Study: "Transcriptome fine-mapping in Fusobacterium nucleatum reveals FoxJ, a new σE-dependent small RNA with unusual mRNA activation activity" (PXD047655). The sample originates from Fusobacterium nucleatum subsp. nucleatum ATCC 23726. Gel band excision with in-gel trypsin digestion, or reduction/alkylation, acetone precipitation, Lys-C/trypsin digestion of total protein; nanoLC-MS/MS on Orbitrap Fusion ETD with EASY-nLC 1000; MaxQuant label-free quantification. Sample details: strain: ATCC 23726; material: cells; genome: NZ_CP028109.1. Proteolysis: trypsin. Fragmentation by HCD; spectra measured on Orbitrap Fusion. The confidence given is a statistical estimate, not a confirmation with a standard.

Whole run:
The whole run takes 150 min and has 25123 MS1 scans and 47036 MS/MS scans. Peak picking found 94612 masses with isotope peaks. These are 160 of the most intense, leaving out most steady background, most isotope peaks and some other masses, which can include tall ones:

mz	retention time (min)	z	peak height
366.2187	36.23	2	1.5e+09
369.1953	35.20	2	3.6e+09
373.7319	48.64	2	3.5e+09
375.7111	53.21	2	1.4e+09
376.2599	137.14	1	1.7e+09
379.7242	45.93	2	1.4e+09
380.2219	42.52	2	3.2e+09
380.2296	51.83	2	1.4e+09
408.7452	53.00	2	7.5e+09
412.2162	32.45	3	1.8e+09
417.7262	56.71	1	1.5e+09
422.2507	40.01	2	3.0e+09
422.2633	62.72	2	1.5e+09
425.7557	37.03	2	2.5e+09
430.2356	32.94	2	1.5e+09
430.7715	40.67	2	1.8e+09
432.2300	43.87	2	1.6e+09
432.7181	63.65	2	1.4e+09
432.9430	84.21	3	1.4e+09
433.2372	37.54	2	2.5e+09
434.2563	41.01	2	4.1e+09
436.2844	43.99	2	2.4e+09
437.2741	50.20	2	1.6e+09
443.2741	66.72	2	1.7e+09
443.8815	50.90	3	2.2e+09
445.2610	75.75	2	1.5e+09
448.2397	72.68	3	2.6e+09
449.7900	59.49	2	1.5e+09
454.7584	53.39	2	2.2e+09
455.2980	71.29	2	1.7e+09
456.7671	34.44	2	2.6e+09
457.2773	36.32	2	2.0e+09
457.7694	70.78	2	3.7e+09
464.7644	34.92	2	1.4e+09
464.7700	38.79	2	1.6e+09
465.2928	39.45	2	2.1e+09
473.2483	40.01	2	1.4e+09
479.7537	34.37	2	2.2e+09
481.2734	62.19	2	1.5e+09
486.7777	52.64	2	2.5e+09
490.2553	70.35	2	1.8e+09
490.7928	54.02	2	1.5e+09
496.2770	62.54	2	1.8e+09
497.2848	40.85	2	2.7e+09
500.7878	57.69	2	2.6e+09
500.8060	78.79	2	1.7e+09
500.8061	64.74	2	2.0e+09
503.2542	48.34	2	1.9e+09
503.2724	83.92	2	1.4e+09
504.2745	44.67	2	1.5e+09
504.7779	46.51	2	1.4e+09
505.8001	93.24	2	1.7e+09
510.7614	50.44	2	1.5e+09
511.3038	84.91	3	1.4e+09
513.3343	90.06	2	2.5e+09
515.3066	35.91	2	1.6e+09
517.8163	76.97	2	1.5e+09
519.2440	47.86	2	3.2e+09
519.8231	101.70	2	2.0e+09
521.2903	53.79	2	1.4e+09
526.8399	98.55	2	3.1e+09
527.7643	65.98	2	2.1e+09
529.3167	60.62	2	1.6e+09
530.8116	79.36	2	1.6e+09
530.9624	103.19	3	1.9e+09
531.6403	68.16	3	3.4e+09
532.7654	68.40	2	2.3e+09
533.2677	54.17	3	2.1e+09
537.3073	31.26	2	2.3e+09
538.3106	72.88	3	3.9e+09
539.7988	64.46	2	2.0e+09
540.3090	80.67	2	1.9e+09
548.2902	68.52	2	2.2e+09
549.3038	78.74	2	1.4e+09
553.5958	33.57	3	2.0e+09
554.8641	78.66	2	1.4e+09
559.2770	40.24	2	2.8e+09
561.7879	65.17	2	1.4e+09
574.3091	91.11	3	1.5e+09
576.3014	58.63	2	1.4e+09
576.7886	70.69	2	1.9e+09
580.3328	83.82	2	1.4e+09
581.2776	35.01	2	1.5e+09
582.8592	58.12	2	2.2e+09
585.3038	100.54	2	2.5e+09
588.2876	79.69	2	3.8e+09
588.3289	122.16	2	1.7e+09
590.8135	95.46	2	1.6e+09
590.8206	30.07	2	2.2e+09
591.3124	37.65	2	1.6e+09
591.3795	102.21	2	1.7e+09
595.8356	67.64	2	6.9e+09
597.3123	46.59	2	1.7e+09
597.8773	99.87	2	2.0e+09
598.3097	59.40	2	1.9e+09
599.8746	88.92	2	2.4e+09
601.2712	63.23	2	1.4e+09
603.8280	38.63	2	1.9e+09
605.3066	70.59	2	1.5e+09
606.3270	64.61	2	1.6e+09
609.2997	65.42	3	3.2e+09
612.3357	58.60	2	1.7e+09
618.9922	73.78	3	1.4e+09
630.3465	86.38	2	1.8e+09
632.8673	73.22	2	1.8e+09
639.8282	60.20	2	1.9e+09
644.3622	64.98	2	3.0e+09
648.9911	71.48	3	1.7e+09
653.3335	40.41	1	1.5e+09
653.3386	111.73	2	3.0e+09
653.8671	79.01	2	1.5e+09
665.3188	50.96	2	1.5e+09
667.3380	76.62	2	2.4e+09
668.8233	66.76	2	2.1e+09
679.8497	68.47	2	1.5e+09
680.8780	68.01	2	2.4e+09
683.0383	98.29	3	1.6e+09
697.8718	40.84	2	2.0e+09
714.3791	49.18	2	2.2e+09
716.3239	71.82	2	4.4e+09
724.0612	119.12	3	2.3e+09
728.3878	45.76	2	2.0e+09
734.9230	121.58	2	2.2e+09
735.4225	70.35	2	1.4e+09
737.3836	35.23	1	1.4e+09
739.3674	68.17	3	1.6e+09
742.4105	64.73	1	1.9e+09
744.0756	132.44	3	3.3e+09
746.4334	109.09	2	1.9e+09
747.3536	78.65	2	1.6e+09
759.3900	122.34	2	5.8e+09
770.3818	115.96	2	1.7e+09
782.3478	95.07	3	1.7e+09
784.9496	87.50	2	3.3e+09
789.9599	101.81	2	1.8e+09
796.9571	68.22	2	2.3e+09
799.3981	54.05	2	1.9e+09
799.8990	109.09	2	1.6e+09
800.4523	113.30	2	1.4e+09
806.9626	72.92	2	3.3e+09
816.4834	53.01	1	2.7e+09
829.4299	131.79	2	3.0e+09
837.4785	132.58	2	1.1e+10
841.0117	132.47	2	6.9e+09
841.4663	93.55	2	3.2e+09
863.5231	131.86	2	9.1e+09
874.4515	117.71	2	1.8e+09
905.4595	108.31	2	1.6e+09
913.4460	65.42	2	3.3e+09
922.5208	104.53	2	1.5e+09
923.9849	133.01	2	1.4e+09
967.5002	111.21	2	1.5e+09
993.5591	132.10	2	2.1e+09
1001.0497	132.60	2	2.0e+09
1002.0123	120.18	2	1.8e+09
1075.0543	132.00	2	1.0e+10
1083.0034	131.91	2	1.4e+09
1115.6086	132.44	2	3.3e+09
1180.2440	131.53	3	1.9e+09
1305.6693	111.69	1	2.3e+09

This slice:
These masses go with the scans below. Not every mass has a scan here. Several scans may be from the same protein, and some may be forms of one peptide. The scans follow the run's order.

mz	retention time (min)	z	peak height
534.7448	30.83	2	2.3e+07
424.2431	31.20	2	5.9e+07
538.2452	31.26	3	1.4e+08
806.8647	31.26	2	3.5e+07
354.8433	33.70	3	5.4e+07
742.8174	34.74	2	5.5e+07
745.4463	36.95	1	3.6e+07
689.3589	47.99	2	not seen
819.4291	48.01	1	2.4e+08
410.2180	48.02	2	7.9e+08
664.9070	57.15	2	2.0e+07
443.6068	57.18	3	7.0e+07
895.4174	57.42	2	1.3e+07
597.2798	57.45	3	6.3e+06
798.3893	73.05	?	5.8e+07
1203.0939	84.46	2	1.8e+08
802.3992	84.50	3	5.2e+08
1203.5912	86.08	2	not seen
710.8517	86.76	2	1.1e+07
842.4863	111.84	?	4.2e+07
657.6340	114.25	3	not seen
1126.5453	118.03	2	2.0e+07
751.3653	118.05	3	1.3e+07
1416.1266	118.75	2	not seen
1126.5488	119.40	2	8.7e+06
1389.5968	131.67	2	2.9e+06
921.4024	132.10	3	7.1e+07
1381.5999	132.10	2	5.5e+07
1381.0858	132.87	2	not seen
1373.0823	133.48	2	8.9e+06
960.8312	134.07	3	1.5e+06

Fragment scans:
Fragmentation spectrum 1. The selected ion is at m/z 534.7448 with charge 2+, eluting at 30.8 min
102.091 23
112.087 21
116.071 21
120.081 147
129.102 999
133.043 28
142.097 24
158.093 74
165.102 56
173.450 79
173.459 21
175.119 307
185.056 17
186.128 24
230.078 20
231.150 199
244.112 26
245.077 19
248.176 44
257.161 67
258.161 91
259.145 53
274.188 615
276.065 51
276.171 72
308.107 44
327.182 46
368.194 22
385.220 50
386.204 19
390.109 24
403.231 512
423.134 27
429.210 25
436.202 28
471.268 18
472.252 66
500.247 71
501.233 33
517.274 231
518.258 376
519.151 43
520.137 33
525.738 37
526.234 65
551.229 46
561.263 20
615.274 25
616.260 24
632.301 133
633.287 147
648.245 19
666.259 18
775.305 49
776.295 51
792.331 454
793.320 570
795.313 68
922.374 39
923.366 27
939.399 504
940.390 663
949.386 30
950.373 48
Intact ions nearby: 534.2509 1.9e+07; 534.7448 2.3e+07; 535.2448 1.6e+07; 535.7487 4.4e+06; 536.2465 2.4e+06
Putative peptide: KFC(+57.02)DN(+0.98)EVR (prob. 99%)
From: Acyl-CoA dehydrogenase, C-terminal domain protein (acdA, D5REL3)
Assigned peaks:
112.087,immonium R-17
120.081,immonium F
133.043,immonium C(cam)
158.093,y1-17
175.119,y1
245.077,internal N(+0.98)E
248.176,a2
257.161,y2-17
258.161,b2-18
259.145,b2-17
274.188,y2
276.065,internal C(+57.02)D
276.171,b2
308.107,internal FC(+57.02)
385.220,y3-18
386.204,y3-17
403.231,y3
423.134,internal FC(+57.02)D
436.202,b3
500.247,y4-18
501.233,y4-17
518.258,y4
520.137,internal C(+57.02)DN(+0.98)E
525.738,precursor-18^2
526.234,precursor-17^2
551.229,b4
615.274,y5-18
616.260,y5-17
633.287,y5
648.245,b5-18
666.259,b5
775.305,y6-18
776.295,y6-17
793.320,y6
922.374,y7-18
923.366,y7-17
940.390,y7

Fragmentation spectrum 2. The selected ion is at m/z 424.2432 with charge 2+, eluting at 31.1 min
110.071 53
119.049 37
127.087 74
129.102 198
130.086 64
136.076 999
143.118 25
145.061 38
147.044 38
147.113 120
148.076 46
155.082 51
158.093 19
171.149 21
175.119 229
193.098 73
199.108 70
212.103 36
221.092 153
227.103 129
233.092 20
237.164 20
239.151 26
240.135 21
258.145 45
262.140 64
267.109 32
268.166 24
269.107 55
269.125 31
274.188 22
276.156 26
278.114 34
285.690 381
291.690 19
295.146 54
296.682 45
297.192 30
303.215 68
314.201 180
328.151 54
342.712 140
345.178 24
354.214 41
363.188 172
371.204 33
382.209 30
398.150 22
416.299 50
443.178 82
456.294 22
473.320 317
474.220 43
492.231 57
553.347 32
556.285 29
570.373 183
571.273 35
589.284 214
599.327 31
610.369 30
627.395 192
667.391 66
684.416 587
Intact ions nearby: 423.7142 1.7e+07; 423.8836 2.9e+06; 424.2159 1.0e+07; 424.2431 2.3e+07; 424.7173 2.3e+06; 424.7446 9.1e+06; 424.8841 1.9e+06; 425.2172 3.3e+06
Putative peptide: YGGPGLKR (prob. 99%)
From: Acyl-CoA dehydrogenase, C-terminal domain protein (acdA, D5REL3)
Assigned peaks:
127.087,internal GP-28
136.076,immonium Y
155.082,internal GP
158.093,y1-17
175.119,y1
193.098,a2
212.103,internal GGP
221.092,b2
237.164,y4^2
268.166,internal PGL
269.125,internal GGPG
278.114,b3
285.690,y5^2
303.215,y2
314.201,y6^2
342.712,y7^2
416.299,y3
456.294,y4-17
473.320,y4
553.347,y5-17
570.373,y5
610.369,y6-17
627.395,y6
667.391,y7-17
684.416,y7

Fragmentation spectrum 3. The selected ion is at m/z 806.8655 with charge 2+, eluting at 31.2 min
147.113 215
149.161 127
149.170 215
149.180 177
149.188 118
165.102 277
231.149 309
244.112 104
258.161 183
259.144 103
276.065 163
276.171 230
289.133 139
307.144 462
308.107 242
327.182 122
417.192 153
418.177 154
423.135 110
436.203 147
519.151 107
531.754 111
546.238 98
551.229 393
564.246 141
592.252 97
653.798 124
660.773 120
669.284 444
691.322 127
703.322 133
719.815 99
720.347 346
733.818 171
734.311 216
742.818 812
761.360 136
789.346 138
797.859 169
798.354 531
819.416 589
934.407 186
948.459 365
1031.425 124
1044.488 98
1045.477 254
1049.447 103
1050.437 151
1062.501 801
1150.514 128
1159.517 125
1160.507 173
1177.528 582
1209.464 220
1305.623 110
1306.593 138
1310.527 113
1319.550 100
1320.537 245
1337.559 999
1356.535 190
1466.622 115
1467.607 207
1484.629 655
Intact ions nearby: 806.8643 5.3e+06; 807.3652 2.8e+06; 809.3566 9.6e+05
Against scan 1, the neutral mass is about 544.24 Da heavier. Shared peaks include scan 1's b2, b3 and b4. Moved by the same mass: that scan's y4 to 1062.501 (y8 here), y5 to 1177.528 (y9 here), y6 to 1337.559 (y10 here), y7 to 1484.629 (y11 here).
Putative peptide: KFC(+57.02)DNEVREQC(+57.02)K (prob. 99%)
From: Acyl-CoA dehydrogenase, C-terminal domain protein (acdA, D5REL3)
Assigned peaks:
147.113,y1
258.161,b2-18
259.144,b2-17
276.065,internal C(+57.02)D
276.171,b2
289.133,y2-18
307.144,y2
308.107,internal FC(+57.02)
417.192,y3-18
418.177,y3-17
423.135,internal FC(+57.02)D
436.203,b3
519.151,internal C(+57.02)DNE
531.754,y8^2
546.238,y4-18
551.229,b4
564.246,y4
653.798,b10^2
660.773,y10-17^2
669.284,y10^2
703.322,y5-17
720.347,y5
733.818,b11^2
734.311,y11-17^2
742.818,y11^2
797.859,precursor-18^2
798.354,precursor-17^2
819.416,y6
948.459,y7
1044.488,y8-18
1045.477,y8-17
1062.501,y8
1159.517,y9-18
1160.507,b9-18
1177.528,y9
1306.593,b10
1319.550,y10-18
1320.537,y10-17
1337.559,y10
1466.622,b11
1467.607,y11-17
1484.629,y11

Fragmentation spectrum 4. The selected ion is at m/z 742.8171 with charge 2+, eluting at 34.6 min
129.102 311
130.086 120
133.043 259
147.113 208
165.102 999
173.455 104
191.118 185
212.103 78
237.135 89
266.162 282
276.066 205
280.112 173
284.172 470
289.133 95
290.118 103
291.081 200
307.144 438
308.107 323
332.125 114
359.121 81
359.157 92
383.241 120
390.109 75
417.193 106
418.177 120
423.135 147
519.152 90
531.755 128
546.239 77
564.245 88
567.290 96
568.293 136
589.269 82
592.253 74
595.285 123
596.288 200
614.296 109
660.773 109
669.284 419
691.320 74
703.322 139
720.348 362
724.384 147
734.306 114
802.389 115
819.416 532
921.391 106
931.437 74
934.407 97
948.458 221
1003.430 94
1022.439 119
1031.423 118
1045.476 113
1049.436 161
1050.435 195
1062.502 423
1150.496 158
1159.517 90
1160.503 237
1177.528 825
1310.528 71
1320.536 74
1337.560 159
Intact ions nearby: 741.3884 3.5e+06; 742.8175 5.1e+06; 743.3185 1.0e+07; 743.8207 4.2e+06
Compared with scan 3, the neutral mass is about 128.10 Da lighter. Shared peaks include that scan's y5, y6, y7, y8, y8^2, y9, y10 and y10^2. Shifted by that mass: scan 3's b3 to 308.107 (b2 here), b4 to 423.135 (b3 here).
Putative peptide: FC(+57.02)DNEVREQC(+57.02)K (prob. 99%)
From: Acyl-CoA dehydrogenase, C-terminal domain protein (acdA, D5REL3)
Assigned peaks:
129.102,y1-18
130.086,y1-17
133.043,immonium C(cam)
147.113,y1
276.066,internal C(+57.02)D
280.112,a2
289.133,y2-18
290.118,y2-17
307.144,y2
308.107,b2
359.121,internal DNE
390.109,internal C(+57.02)DN
417.193,y3-18
418.177,y3-17
423.135,b3
519.152,internal C(+57.02)DNE
531.755,y8^2
546.239,y4-18
564.245,y4
589.269,y9^2
660.773,y10-17^2
669.284,y10^2
703.322,y5-17
720.348,y5
734.306,precursor-17^2
802.389,y6-17
819.416,y6
921.391,b7
931.437,y7-17
948.458,y7
1022.439,a8
1045.476,y8-17
1050.435,b8
1062.502,y8
1159.517,y9-18
1160.503,y9-17
1177.528,y9
1320.536,y10-17
1337.560,y10

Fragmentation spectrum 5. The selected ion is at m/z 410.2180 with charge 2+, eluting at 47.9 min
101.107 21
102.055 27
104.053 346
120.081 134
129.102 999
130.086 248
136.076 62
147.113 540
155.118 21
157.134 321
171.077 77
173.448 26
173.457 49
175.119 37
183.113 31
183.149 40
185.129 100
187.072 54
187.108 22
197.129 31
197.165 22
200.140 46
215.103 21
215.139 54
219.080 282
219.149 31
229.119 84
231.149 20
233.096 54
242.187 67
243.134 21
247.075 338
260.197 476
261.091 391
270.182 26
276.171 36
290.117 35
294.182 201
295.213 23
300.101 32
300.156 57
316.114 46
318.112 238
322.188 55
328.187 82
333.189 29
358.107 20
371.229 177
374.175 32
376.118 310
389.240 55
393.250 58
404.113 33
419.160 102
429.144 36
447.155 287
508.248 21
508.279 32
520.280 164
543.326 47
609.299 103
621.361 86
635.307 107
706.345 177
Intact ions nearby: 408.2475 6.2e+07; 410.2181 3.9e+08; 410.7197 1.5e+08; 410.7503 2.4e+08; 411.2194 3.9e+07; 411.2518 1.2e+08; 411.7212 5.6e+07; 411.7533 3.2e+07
Putative peptide: IADMEIK (prob. 99%)
From: Acyl-CoA dehydrogenase, C-terminal domain protein (acdA, D5REL3)
Assigned peaks:
101.107,immonium K
102.055,immonium E
104.053,immonium M
129.102,y1-18
130.086,y1-17
147.113,y1
157.134,a2
185.129,b2
242.187,y2-18
260.197,y2
300.156,b3
318.112,internal ADM
358.107,internal DME-18
371.229,y3-18
374.175,internal MEI
376.118,internal DME
389.240,y3
447.155,internal ADME
520.280,y4
635.307,y5
706.345,y6

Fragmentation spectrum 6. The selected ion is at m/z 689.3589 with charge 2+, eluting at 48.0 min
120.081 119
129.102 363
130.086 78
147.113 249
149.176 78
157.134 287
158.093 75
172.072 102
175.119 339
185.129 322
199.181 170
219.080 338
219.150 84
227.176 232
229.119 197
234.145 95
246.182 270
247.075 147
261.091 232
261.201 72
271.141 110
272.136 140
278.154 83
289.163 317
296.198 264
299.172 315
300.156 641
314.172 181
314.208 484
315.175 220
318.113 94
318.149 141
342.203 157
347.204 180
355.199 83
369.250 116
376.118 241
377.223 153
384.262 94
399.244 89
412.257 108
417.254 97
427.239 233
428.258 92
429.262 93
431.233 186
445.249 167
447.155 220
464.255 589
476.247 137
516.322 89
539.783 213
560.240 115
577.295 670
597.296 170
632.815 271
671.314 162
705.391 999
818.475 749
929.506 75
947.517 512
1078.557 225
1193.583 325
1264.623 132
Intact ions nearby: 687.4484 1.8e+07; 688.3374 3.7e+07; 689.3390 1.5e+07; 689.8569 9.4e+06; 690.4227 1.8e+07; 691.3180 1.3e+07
Relative to scan 5, the neutral mass is about 558.28 Da heavier. Shared peaks include scan 5's b2 and b3. Moved by the same mass: scan 5's y1 to 705.391 (y6 here), y2 to 818.475 (y7 here), y3 to 947.517 (y8 here), y4 to 1078.557 (y9 here), y5 to 1193.583 (y10 here).
Putative peptide: IADMEIKTETAR (prob. 99%)
From: Acyl-CoA dehydrogenase, C-terminal domain protein (acdA, D5REL3)
Assigned peaks:
157.134,a2
158.093,y1-17
175.119,y1
185.129,b2
219.080,internal DM-28
247.075,internal DM
261.091,internal ME
300.156,b3
318.113,internal ADM
347.204,y3
376.118,internal DME
447.155,internal ADME
476.247,y4
539.783,y9^2
560.240,b5
577.295,y5
597.296,y10^2
632.815,y11^2
705.391,y6
818.475,y7
929.506,y8-18
947.517,y8
1078.557,y9
1193.583,y10
1264.623,y11

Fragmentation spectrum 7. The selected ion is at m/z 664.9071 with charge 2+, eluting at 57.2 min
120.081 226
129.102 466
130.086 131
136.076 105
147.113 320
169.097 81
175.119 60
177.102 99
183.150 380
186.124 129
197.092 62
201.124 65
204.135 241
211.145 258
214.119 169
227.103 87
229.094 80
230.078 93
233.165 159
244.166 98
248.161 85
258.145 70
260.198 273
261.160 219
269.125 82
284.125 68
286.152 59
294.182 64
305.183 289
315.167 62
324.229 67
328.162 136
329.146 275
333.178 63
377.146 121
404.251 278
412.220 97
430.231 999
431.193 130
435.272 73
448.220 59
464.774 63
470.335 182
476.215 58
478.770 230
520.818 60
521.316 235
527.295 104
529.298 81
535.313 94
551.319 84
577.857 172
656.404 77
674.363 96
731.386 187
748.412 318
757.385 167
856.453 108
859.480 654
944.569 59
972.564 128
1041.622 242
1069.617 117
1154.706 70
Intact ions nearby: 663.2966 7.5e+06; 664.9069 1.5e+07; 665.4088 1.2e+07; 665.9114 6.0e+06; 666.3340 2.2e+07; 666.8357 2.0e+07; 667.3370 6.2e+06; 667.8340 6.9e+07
Putative peptide: ERIQFGKPIIK (prob. 98%)
From: Acyl-CoA dehydrogenase, C-terminal domain protein (acdA, D5REL3)
Assigned peaks:
120.081,immonium F
129.102,y1-18
130.086,y1-17
147.113,y1
260.198,y2
269.125,b2-17
286.152,b2
324.229,internal PII
470.335,y4
478.770,b8^2
527.295,b4
535.313,b9^2
674.363,b5
731.386,b6
859.480,b7
1041.622,a9
1069.617,b9

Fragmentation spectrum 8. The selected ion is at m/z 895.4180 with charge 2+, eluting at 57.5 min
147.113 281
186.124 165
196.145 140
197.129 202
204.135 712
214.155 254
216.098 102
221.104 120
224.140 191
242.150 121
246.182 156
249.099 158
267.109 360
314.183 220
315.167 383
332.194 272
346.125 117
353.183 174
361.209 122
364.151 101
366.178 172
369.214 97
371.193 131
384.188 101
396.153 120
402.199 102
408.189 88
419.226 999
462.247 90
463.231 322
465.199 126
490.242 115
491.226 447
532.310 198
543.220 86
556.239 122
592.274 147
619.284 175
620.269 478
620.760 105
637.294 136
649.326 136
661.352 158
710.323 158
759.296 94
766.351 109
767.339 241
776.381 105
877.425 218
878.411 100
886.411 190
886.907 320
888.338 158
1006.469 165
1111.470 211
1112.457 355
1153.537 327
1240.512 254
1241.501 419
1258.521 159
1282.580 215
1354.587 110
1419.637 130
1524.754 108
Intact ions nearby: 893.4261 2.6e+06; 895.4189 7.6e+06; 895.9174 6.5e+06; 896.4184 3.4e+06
Putative peptide: QLEHEFETDEISQGK (prob. 99%)
From: TIGR00255 family protein (HMPREF0397_1846, D5RF61)
Assigned peaks:
147.113,y1
186.124,y2-18
204.135,y2
214.155,a2
216.098,internal SQ
224.140,b2-18
242.150,b2
249.099,internal EH-18
267.109,internal EH
314.183,y3-18
315.167,y3-17
332.194,y3
346.125,internal ETD
353.183,b3-18
371.193,b3
396.153,internal EHE
402.199,y4-17
419.226,y4
490.242,b4-18
491.226,b4-17
532.310,y5
543.220,internal EHEF
556.239,b9-18^2
619.284,b5-18
620.269,b5-17
620.760,b10-18^2
637.294,b5
661.352,y6
710.323,y12^2
766.351,b6-18
767.339,b6-17
776.381,y7
877.425,y8
886.411,precursor-18^2
886.907,precursor-17^2
1006.469,y9
1111.470,b9-18
1112.457,b9-17
1153.537,y10
1240.512,b10-18
1241.501,b10-17
1258.521,b10
1282.580,y11
1354.587,b11-17
1419.637,y12

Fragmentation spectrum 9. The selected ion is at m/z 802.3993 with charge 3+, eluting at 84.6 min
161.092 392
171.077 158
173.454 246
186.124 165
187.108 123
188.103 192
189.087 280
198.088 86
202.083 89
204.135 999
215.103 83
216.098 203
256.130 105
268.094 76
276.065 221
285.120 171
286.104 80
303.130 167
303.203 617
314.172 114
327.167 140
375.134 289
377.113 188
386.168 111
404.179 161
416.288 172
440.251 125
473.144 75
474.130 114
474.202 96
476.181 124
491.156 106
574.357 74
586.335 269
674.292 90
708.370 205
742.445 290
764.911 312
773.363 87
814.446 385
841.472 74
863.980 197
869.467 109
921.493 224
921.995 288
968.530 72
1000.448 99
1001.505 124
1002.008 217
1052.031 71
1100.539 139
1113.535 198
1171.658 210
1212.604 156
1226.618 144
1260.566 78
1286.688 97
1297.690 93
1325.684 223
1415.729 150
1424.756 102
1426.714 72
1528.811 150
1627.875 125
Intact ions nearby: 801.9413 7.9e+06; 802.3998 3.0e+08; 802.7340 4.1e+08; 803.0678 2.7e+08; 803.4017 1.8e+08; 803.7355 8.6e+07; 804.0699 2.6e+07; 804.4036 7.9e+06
Putative peptide: TSNTC(+57.02)DVVLEDC(+57.02)RIPASALVGK (prob. 99%)
From: Acyl-CoA dehydrogenase, C-terminal domain protein (acdA, D5REL3)
Assigned peaks:
161.092,a2
171.077,b2-18
186.124,y2-18
187.108,y2-17
188.103,internal NT-28
189.087,b2
198.088,internal NT-18
202.083,internal SN
204.135,y2
215.103,internal DV
216.098,internal NT
256.130,internal PAS
276.065,internal C(+57.02)D
285.120,b3-18
286.104,b3-17
303.130,b3
303.203,y3
314.172,internal DVV
327.167,internal PASA
375.134,internal C(+57.02)DV
377.113,internal TC(+57.02)D
386.168,b4-18
404.179,b4
416.288,y4
440.251,internal PASAL
474.202,internal C(+57.02)DVV
476.181,internal TC(+57.02)DV
491.156,internal NTC(+57.02)D
574.357,y6
586.335,y11^2
708.370,y13^2
742.445,y8
764.911,y14^2
814.446,y15^2
863.980,y16^2
921.493,y17^2
921.995,y17^2 isotope
1001.505,y18^2
1002.008,y18^2 isotope
1052.031,y19^2
1100.539,y20-17^2
1171.658,y11
1286.688,y12
1415.729,y13
1528.811,y14
1627.875,y15

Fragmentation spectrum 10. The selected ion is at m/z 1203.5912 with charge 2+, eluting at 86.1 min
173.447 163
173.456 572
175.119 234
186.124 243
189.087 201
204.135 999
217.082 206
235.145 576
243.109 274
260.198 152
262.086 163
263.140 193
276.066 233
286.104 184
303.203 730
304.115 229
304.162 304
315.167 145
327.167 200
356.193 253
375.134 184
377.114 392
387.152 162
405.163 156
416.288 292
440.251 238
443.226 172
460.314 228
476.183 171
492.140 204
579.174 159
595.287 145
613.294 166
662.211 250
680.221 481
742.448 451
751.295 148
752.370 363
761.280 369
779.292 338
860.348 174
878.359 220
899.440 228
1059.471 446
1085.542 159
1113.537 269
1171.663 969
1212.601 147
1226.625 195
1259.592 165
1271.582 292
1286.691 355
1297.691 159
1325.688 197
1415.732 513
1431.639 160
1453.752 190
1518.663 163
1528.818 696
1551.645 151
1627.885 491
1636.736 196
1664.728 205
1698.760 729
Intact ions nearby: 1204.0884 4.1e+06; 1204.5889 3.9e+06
Compared with scan 9, this peptide measures about 0.99 Da heavier. The peaks in common include scan 9's y3, y4, y8, y11, y12, y13, y14 and y15. Shifted by that mass: scan 9's b3 to 304.115, b4 to 405.163.
Putative peptide: TSN(+0.98)TC(+57.02)DVVLEDC(+57.02)RIPASALVGK (prob. 98%)
From: Acyl-CoA dehydrogenase, C-terminal domain protein (acdA, D5REL3)
Assigned peaks:
186.124,y2-18
189.087,b2
204.135,y2
217.082,internal N(+0.98)T
262.086,internal TC(+57.02)
276.066,internal C(+57.02)D
286.104,b3-18
303.203,y3
304.115,b3
327.167,internal PASA
375.134,internal C(+57.02)DV
377.114,internal N(+0.98)TC(+57.02)
387.152,b4-18
405.163,b4
416.288,y4
440.251,internal PASAL
476.183,internal TC(+57.02)DV
492.140,internal N(+0.98)TC(+57.02)D
662.211,b6-18
680.221,b6
742.448,y8
751.295,a7
761.280,b7-18
779.292,b7
860.348,b8-18
878.359,b8
1171.663,y11
1286.691,y12
1415.732,y13
1528.818,y14
1551.645,b13
1627.885,y15
1636.736,a14
1664.728,b14

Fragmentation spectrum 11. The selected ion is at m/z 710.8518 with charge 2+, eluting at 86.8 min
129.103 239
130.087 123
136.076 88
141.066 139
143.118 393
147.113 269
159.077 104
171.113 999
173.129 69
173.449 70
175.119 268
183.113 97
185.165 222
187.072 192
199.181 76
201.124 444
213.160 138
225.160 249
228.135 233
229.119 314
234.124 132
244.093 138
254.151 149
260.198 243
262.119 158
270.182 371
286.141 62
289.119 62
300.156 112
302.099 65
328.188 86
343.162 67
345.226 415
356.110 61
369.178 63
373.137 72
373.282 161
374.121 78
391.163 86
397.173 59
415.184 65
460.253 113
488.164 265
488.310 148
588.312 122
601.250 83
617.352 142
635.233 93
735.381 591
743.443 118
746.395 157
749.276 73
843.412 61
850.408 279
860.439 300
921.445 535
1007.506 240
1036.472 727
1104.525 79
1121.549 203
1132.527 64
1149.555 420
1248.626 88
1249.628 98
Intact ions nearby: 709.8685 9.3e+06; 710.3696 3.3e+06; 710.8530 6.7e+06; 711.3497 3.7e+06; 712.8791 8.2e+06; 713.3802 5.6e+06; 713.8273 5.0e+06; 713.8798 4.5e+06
Putative peptide: ADINFNEEDILK (prob. 99%)
From: TIGR00255 family protein (HMPREF0397_1846, D5RF61)
Assigned peaks:
129.103,y1-18
130.087,y1-17
147.113,y1
159.077,a2
187.072,b2
260.198,y2
300.156,b3
343.162,internal DIN
356.110,internal EED-18
373.137,internal NEE
373.282,y3
374.121,internal EED
391.163,internal FNE
397.173,b4-17
488.164,internal NEED
488.310,y4
617.352,y5
746.395,y6
843.412,y7-17
860.439,y7
1007.506,y8
1104.525,y9-17
1121.549,y9
Apparently also in the isolation window: VAVLDADFQDAVR, 2+, precursor 709.87. Ions: b2 171.113, y1 175.119, b3 270.182, y3 345.226, y4 460.253, y5 588.312, y6 735.381, y7 850.408, y8 921.445, y9 1036.472, y10 1149.555, y11 1248.626

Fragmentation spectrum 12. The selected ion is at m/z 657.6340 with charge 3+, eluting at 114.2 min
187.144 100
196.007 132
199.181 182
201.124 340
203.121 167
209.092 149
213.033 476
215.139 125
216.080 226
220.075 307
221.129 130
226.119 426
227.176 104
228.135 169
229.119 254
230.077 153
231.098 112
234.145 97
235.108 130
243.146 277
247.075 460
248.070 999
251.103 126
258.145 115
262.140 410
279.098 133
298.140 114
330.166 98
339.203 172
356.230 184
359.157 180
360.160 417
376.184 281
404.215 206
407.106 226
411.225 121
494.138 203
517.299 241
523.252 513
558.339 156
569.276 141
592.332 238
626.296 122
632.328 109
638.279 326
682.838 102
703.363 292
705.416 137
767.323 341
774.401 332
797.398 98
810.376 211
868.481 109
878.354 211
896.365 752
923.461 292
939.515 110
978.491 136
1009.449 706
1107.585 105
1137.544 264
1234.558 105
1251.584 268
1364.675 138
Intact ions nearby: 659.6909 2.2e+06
Putative peptide: SC(+57.02)MDILNKIEEDFNDK (prob. 99%)
From: TIGR00255 family protein (HMPREF0397_1846, D5RF61)
Assigned peaks:
199.181,internal IL-28
201.124,internal DI-28
220.075,a2
227.176,internal IL
228.135,internal LN
229.119,internal DI
230.077,internal ND
243.146,internal NK
247.075,internal MD
248.070,b2
262.140,y2
356.230,internal LNK
359.157,y3-17
360.160,internal MDI
376.184,y3
407.106,internal C(+57.02)MD
494.138,b4
523.252,y4
569.276,y9^2
626.296,y10^2
638.279,y5
682.838,y11^2
767.323,y6
878.354,y7-18
896.365,y7
1009.449,y8
1137.544,y9
1234.558,y10-17
1251.584,y10
1364.675,y11

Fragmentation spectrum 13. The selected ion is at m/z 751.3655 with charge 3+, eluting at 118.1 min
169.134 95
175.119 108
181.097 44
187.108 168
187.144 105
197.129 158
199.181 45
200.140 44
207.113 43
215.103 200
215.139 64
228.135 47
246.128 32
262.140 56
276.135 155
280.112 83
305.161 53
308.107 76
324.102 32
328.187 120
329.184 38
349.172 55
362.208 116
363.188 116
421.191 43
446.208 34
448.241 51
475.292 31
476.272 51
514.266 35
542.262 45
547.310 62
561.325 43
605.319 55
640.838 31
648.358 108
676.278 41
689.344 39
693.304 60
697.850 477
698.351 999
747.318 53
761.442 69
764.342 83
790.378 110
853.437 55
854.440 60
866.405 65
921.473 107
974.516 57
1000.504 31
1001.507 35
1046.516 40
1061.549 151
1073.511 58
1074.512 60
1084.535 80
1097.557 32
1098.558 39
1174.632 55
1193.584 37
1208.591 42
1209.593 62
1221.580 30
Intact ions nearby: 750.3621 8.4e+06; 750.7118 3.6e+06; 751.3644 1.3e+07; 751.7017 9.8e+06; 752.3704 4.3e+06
Putative peptide: C(+57.02)FITNGAVASFYC(+57.02)ITAITDK (prob. 99%)
From: Acyl-CoA dehydrogenase, C-terminal domain protein (acdA, D5REL3)
Assigned peaks:
262.140,y2
280.112,a2
308.107,b2
363.188,y3
421.191,b3
476.272,y4
547.310,y5
648.358,y6
676.278,b6-17
693.304,b6
747.318,b7-17
761.442,y7
764.342,b7
921.473,y8
1084.535,y9

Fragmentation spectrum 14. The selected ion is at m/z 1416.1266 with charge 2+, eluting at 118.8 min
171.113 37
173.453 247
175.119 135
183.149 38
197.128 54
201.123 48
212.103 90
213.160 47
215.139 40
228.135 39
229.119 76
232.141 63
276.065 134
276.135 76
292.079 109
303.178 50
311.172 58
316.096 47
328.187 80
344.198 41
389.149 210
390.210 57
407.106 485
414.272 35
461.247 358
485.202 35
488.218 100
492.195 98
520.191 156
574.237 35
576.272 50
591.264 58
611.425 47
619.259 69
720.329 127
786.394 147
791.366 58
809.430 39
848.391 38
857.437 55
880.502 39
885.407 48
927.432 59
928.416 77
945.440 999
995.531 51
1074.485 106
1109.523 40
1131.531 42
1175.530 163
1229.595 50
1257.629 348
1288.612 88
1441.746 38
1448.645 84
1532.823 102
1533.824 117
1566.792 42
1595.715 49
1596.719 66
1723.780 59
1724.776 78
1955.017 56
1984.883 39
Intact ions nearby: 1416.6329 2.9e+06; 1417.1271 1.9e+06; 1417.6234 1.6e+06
Putative peptide: MC(+57.02)DLVLDGGFGAFC(+57.02)LTEPGAGSDASAGR (prob. 99%)
From: Acyl-CoA dehydrogenase, C-terminal domain protein (acdA, D5REL3)
Assigned peaks:
175.119,y1
197.128,internal LT-18
201.123,internal DL-28
213.160,internal LV
215.139,internal LT
229.119,internal DL
232.141,y2
276.065,internal C(+57.02)D
276.135,internal FGA
292.079,b2
303.178,y3
328.187,internal DLV
389.149,internal C(+57.02)DL
390.210,y4
407.106,b3
461.247,y5
485.202,internal PGAGSD
488.218,internal C(+57.02)DLV
492.195,a4
520.191,b4
576.272,y6
591.264,a5
619.259,b5
720.329,y8
791.366,y9
848.391,y10
927.432,y11-18
928.416,y11-17
945.440,y11
1074.485,y12
1175.530,y13
1288.612,y14
1448.645,y15
1595.715,y16
1596.719,y16 isotope
1723.780,y18
1724.776,y18 isotope
1984.883,y21

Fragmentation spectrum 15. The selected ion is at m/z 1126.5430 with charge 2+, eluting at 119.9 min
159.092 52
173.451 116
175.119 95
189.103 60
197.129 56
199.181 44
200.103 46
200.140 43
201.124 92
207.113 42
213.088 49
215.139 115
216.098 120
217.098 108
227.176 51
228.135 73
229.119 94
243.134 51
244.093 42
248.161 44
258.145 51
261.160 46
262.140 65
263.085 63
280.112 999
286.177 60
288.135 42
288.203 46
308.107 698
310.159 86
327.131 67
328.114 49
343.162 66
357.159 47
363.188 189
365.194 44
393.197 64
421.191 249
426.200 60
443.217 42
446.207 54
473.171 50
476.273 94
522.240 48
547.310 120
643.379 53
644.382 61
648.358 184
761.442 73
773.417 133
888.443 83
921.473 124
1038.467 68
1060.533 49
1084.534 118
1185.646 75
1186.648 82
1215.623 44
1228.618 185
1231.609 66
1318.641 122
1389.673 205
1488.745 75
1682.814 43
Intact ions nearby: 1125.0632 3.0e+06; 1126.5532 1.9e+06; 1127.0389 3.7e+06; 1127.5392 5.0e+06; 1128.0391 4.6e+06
Same neutral mass as scan 13, in a different charge state, but 2 min later. Recurring here: scan 13's y2, y3, y4, y5, y6, y7, y8 and y9.
Putative peptide: C(+57.02)FITNGAVASFYC(+57.02)ITAITDK (prob. 99%)
From: Acyl-CoA dehydrogenase, C-terminal domain protein (acdA, D5REL3)
Assigned peaks:
197.129,internal IT-18
215.139,internal IT
216.098,internal TN
228.135,internal GAV
258.145,internal VAS
261.160,internal FI
262.140,y2
280.112,a2
286.177,internal ITA
308.107,b2
363.188,y3
393.197,a3
421.191,b3
446.207,internal C(+57.02)ITA
476.273,y4
522.240,b4
547.310,y5
648.358,y6
761.442,y7
921.473,y8
1084.534,y9
1231.609,y10
1318.641,y11
1389.673,y12
1488.745,y13

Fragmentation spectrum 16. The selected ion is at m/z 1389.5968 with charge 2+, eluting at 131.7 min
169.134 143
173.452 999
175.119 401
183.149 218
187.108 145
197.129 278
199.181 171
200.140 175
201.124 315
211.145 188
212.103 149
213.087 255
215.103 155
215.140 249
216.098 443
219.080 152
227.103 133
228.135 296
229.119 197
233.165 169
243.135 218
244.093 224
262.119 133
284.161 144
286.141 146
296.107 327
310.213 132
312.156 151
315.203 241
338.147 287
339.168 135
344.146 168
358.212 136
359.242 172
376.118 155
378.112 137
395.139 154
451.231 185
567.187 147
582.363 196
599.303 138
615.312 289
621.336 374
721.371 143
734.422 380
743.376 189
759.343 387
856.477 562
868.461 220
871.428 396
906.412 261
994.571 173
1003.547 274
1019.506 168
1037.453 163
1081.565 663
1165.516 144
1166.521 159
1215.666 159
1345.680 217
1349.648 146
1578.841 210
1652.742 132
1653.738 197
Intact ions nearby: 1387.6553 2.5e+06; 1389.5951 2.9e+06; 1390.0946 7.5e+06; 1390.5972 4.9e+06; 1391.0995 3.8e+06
Putative peptide: C(+57.02)YAGDIAM(+15.99)EVSSEAIQMFGGYGYSR (prob. 90%)
From: Acyl-CoA dehydrogenase, C-terminal domain protein (acdA, D5REL3)
Assigned peaks:
175.119,y1
296.107,a2
395.139,b3
567.187,b5
759.343,y7
906.412,y8
1037.453,y9
1165.516,y10
1166.521,y10 isotope
1652.742,y15
1653.738,y15 isotope

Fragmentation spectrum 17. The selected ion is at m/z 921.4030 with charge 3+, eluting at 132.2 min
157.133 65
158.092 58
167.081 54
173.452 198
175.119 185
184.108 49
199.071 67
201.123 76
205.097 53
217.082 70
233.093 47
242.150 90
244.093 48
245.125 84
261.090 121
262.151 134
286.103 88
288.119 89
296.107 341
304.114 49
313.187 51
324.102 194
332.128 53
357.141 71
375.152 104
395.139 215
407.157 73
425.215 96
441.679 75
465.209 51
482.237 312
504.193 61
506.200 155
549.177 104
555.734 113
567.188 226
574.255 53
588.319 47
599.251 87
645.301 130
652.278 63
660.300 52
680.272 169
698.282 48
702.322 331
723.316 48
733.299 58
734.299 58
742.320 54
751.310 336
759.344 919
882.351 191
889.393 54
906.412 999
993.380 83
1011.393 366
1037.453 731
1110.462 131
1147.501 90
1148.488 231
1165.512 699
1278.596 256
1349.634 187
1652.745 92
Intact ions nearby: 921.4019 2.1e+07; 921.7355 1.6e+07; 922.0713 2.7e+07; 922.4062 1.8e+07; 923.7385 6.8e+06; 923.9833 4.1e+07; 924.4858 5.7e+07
Against scan 16, this peptide measures about 15.99 Da lighter. Recurring here: scan 16's b3, b5, y1, y7, y8, y9, y10 and y15.
Putative peptide: C(+57.02)YAGDIAMEVSSEAIQMFGGYGYSR (prob. 99%)
From: Acyl-CoA dehydrogenase, C-terminal domain protein (acdA, D5REL3)
Assigned peaks:
158.092,y1-17
175.119,y1
199.071,internal SE-18
205.097,internal FG
217.082,internal SE
242.150,internal IQ
244.093,internal AGD
245.125,y2-17
261.090,internal ME
262.151,y2
286.103,internal SSE-18
288.119,internal SEA
296.107,a2
304.114,internal SSE
313.187,internal AIQ
324.102,b2
332.128,internal AME
375.152,internal SSEA
395.139,b3
407.157,internal YAGD
425.215,y3
465.209,y4-17
482.237,y4
549.177,b5-18
567.188,b5
574.255,y10-18^2
645.301,y5
652.278,a6
680.272,b6
702.322,y6
723.316,a7
733.299,b7-18
742.320,y7-17
751.310,b7
759.344,y7
882.351,b8
889.393,y8-17
906.412,y8
993.380,b9-18
1011.393,b9
1037.453,y9
1110.462,b10
1147.501,y10-18
1148.488,y10-17
1165.512,y10
1278.596,y11
1349.634,y12
1652.745,y15

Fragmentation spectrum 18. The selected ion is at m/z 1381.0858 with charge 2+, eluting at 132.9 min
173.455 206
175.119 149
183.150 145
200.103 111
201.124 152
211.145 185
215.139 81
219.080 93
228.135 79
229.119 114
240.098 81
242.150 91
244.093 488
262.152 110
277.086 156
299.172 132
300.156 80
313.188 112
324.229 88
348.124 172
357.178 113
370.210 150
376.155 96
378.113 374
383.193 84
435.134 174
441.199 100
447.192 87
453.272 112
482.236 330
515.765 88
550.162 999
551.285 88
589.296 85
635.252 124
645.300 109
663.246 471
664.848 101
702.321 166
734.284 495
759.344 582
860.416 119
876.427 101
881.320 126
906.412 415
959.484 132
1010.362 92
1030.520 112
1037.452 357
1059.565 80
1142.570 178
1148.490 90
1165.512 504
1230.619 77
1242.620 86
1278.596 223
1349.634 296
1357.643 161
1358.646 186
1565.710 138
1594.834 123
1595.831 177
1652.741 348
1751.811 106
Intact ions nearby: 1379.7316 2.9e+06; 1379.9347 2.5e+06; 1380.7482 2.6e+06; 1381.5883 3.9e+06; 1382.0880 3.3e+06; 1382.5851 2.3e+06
Relative to scan 16, the neutral mass is about 17.02 Da lighter. The peaks in common include that scan's y1, y7, y8, y9, y10 and y15. Moved by the same mass: that scan's b3 to 378.113, b5 to 550.162.
Putative peptide: C(+39.99)YAGDIAM(+15.99)EVSSEAIQMFGGYGYSR (prob. 70%)
From: Acyl-CoA dehydrogenase, C-terminal domain protein (acdA, D5REL3), if the peptide is right
Assigned peaks:
175.119,y1
201.124,internal DI-28
219.080,internal AM(+15.99)
229.119,internal DI
242.150,internal IQ
244.093,internal AGD
262.152,y2
277.086,internal M(+15.99)E
300.156,internal DIA
313.188,internal AIQ
348.124,internal AM(+15.99)E
357.178,internal AGDI
376.155,internal M(+15.99)EV
378.113,b3
435.134,b4
447.192,internal DIAM(+15.99)
482.236,y4
550.162,b5
635.252,a6
645.300,y5
663.246,b6
702.321,y6
734.284,b7
759.344,y7
881.320,b8
906.412,y8
1010.362,b9
1037.452,y9
1148.490,y10-17
1165.512,y10
1278.596,y11
1349.634,y12
1565.710,y14
1652.741,y15
1751.811,y16

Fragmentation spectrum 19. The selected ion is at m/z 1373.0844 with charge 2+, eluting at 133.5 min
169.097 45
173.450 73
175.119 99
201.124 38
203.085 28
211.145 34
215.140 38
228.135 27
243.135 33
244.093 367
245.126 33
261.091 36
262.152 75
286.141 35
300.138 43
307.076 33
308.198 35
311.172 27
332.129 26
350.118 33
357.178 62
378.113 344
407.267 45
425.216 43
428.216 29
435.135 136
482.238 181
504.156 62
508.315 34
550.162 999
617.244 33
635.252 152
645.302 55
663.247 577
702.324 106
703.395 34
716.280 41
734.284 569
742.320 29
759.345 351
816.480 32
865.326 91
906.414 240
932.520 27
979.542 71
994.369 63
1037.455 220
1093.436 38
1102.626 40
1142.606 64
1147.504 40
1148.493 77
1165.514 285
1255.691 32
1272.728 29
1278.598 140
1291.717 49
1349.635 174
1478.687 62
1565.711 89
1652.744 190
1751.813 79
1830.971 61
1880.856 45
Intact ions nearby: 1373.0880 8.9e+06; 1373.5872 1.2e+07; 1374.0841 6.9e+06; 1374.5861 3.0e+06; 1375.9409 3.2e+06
Against scan 17, this peptide measures about 17.03 Da lighter. The peaks in common include scan 17's y6, y7, y8, y9, y10, y11, y12 and y15. Shifted by that mass: that scan's b2 to 307.076, b3 to 378.113, b5 to 550.162, b6 to 663.247, b7 to 734.284.
Putative peptide: C(+39.99)YAGDIAMEVSSEAIQMFGGYGYSR (prob. 75%)
From: Acyl-CoA dehydrogenase, C-terminal domain protein (acdA, D5REL3), if the peptide is right
Assigned peaks:
175.119,y1
203.085,internal AM
244.093,internal AGD
245.126,y2-17
261.091,internal ME
262.152,y2
286.141,internal GDI
307.076,b2
332.129,internal AME
350.118,a3
357.178,internal AGDI
378.113,b3
425.216,y3
435.135,b4
482.238,y4
550.162,b5
635.252,a6
645.302,y5
663.247,b6
702.324,y6
716.280,b7-18
734.284,b7
742.320,y7-17
759.345,y7
865.326,b8
906.414,y8
994.369,b9
1037.455,y9
1093.436,b10
1147.504,y10-18
1148.493,y10-17
1165.514,y10
1278.598,y11
1349.635,y12
1478.687,y13
1565.711,y14
1652.744,y15
1751.813,y16
1880.856,y17

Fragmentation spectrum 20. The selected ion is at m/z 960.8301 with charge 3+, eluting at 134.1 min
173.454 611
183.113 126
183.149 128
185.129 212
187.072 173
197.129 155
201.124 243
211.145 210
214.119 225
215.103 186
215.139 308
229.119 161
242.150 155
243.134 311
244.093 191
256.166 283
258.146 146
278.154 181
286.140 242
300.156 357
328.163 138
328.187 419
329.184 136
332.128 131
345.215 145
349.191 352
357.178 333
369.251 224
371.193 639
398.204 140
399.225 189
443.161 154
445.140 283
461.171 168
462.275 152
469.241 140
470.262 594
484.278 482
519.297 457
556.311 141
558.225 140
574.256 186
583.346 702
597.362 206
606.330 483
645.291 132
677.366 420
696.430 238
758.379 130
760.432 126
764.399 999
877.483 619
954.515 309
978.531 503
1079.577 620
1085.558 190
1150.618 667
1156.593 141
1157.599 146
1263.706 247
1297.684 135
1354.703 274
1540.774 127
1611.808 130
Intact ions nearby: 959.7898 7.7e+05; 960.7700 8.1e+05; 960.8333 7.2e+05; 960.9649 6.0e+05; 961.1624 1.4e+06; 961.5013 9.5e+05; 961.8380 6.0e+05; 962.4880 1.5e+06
Putative peptide: VDIAALIEEMAIADAGFATTISASGLAMK (prob. 99%)
From: Acyl-CoA dehydrogenase, C-terminal domain protein (acdA, D5REL3)
Assigned peaks:
183.113,internal IS-18
185.129,internal IA
187.072,internal AD
197.129,internal TI-18
201.124,internal IS
215.103,b2
215.139,internal TI
229.119,internal DI
242.150,internal GLA
243.134,internal IE
244.093,internal DAG
256.166,internal IAA
258.146,internal SGL
278.154,y2
300.156,internal DIA
328.187,b3
329.184,internal ASGL
332.128,internal EMA
349.191,y3
369.251,internal IAAL
371.193,internal DIAA
399.225,b4
461.171,internal EEMA
462.275,y4
470.262,b5
519.297,y5
583.346,b6
606.330,y6
677.366,y7
696.430,b7
764.399,y8
877.483,y9
954.515,b9
978.531,y10
1079.577,y11
1085.558,b10
1150.618,y12
1156.593,b11
1157.599,b11 isotope
1297.684,y13
1354.703,y14
1540.774,y16
1611.808,y17

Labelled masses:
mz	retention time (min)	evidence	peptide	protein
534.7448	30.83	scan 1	KFC(+57.02)DN(+0.98)EVR	acdA
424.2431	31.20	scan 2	YGGPGLKR	acdA
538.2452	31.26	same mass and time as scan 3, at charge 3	KFC(+57.02)DNEVREQC(+57.02)K	acdA
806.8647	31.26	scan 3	KFC(+57.02)DNEVREQC(+57.02)K	acdA
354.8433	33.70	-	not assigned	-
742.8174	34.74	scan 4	FC(+57.02)DNEVREQC(+57.02)K	acdA
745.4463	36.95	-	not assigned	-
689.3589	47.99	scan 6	IADMEIKTETAR	acdA
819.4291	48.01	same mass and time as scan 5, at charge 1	IADMEIK	acdA
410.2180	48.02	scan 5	IADMEIK	acdA
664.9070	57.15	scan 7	ERIQFGKPIIK	acdA
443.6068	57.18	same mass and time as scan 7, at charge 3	ERIQFGKPIIK	acdA
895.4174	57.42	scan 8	QLEHEFETDEISQGK	TIGR00255 family protein (D5RF61)
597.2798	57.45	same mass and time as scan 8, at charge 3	QLEHEFETDEISQGK	TIGR00255 family protein (D5RF61)
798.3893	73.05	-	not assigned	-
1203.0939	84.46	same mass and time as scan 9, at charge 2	TSNTC(+57.02)DVVLEDC(+57.02)RIPASALVGK	acdA
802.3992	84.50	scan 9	TSNTC(+57.02)DVVLEDC(+57.02)RIPASALVGK	acdA
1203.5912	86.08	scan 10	TSN(+0.98)TC(+57.02)DVVLEDC(+57.02)RIPASALVGK	acdA
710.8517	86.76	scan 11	ADINFNEEDILK	TIGR00255 family protein (D5RF61)
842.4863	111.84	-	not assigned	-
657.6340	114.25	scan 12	SC(+57.02)MDILNKIEEDFNDK	TIGR00255 family protein (D5RF61)
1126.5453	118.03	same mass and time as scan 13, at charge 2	C(+57.02)FITNGAVASFYC(+57.02)ITAITDK	acdA
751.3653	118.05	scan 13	C(+57.02)FITNGAVASFYC(+57.02)ITAITDK	acdA
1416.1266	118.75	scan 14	MC(+57.02)DLVLDGGFGAFC(+57.02)LTEPGAGSDASAGR	acdA
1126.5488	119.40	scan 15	C(+57.02)FITNGAVASFYC(+57.02)ITAITDK	acdA
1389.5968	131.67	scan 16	C(+57.02)YAGDIAM(+15.99)EVSSEAIQMFGGYGYSR	acdA
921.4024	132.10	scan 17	C(+57.02)YAGDIAMEVSSEAIQMFGGYGYSR	acdA
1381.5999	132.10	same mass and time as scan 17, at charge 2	C(+57.02)YAGDIAMEVSSEAIQMFGGYGYSR	acdA
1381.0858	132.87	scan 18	C(+39.99)YAGDIAM(+15.99)EVSSEAIQMFGGYGYSR (uncertain)	acdA, if the peptide is right
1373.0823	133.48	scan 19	C(+39.99)YAGDIAMEVSSEAIQMFGGYGYSR (uncertain)	acdA, if the peptide is right
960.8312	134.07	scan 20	VDIAALIEEMAIADAGFATTISASGLAMK	acdA

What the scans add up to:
- Scans 1, 2, 3, 4, 5, 6, 7, 9, 10, 13, 14, 15, 16, 17 and 20: 12 peptides of Acyl-CoA dehydrogenase, C-terminal domain protein (acdA, D5REL3). These scans cover residues 18-29, 59-95, 109-136, 153-172, 204-225, 265-275, 283-294 and 319-343 of its 378 residues. Scans 18 and 19 may belong here too.
- Scans 8, 11 and 12: 3 peptides of TIGR00255 family protein (HMPREF0397_1846, D5RF61). These scans cover residues 86-101, 196-207 and 231-245 of its 292 residues.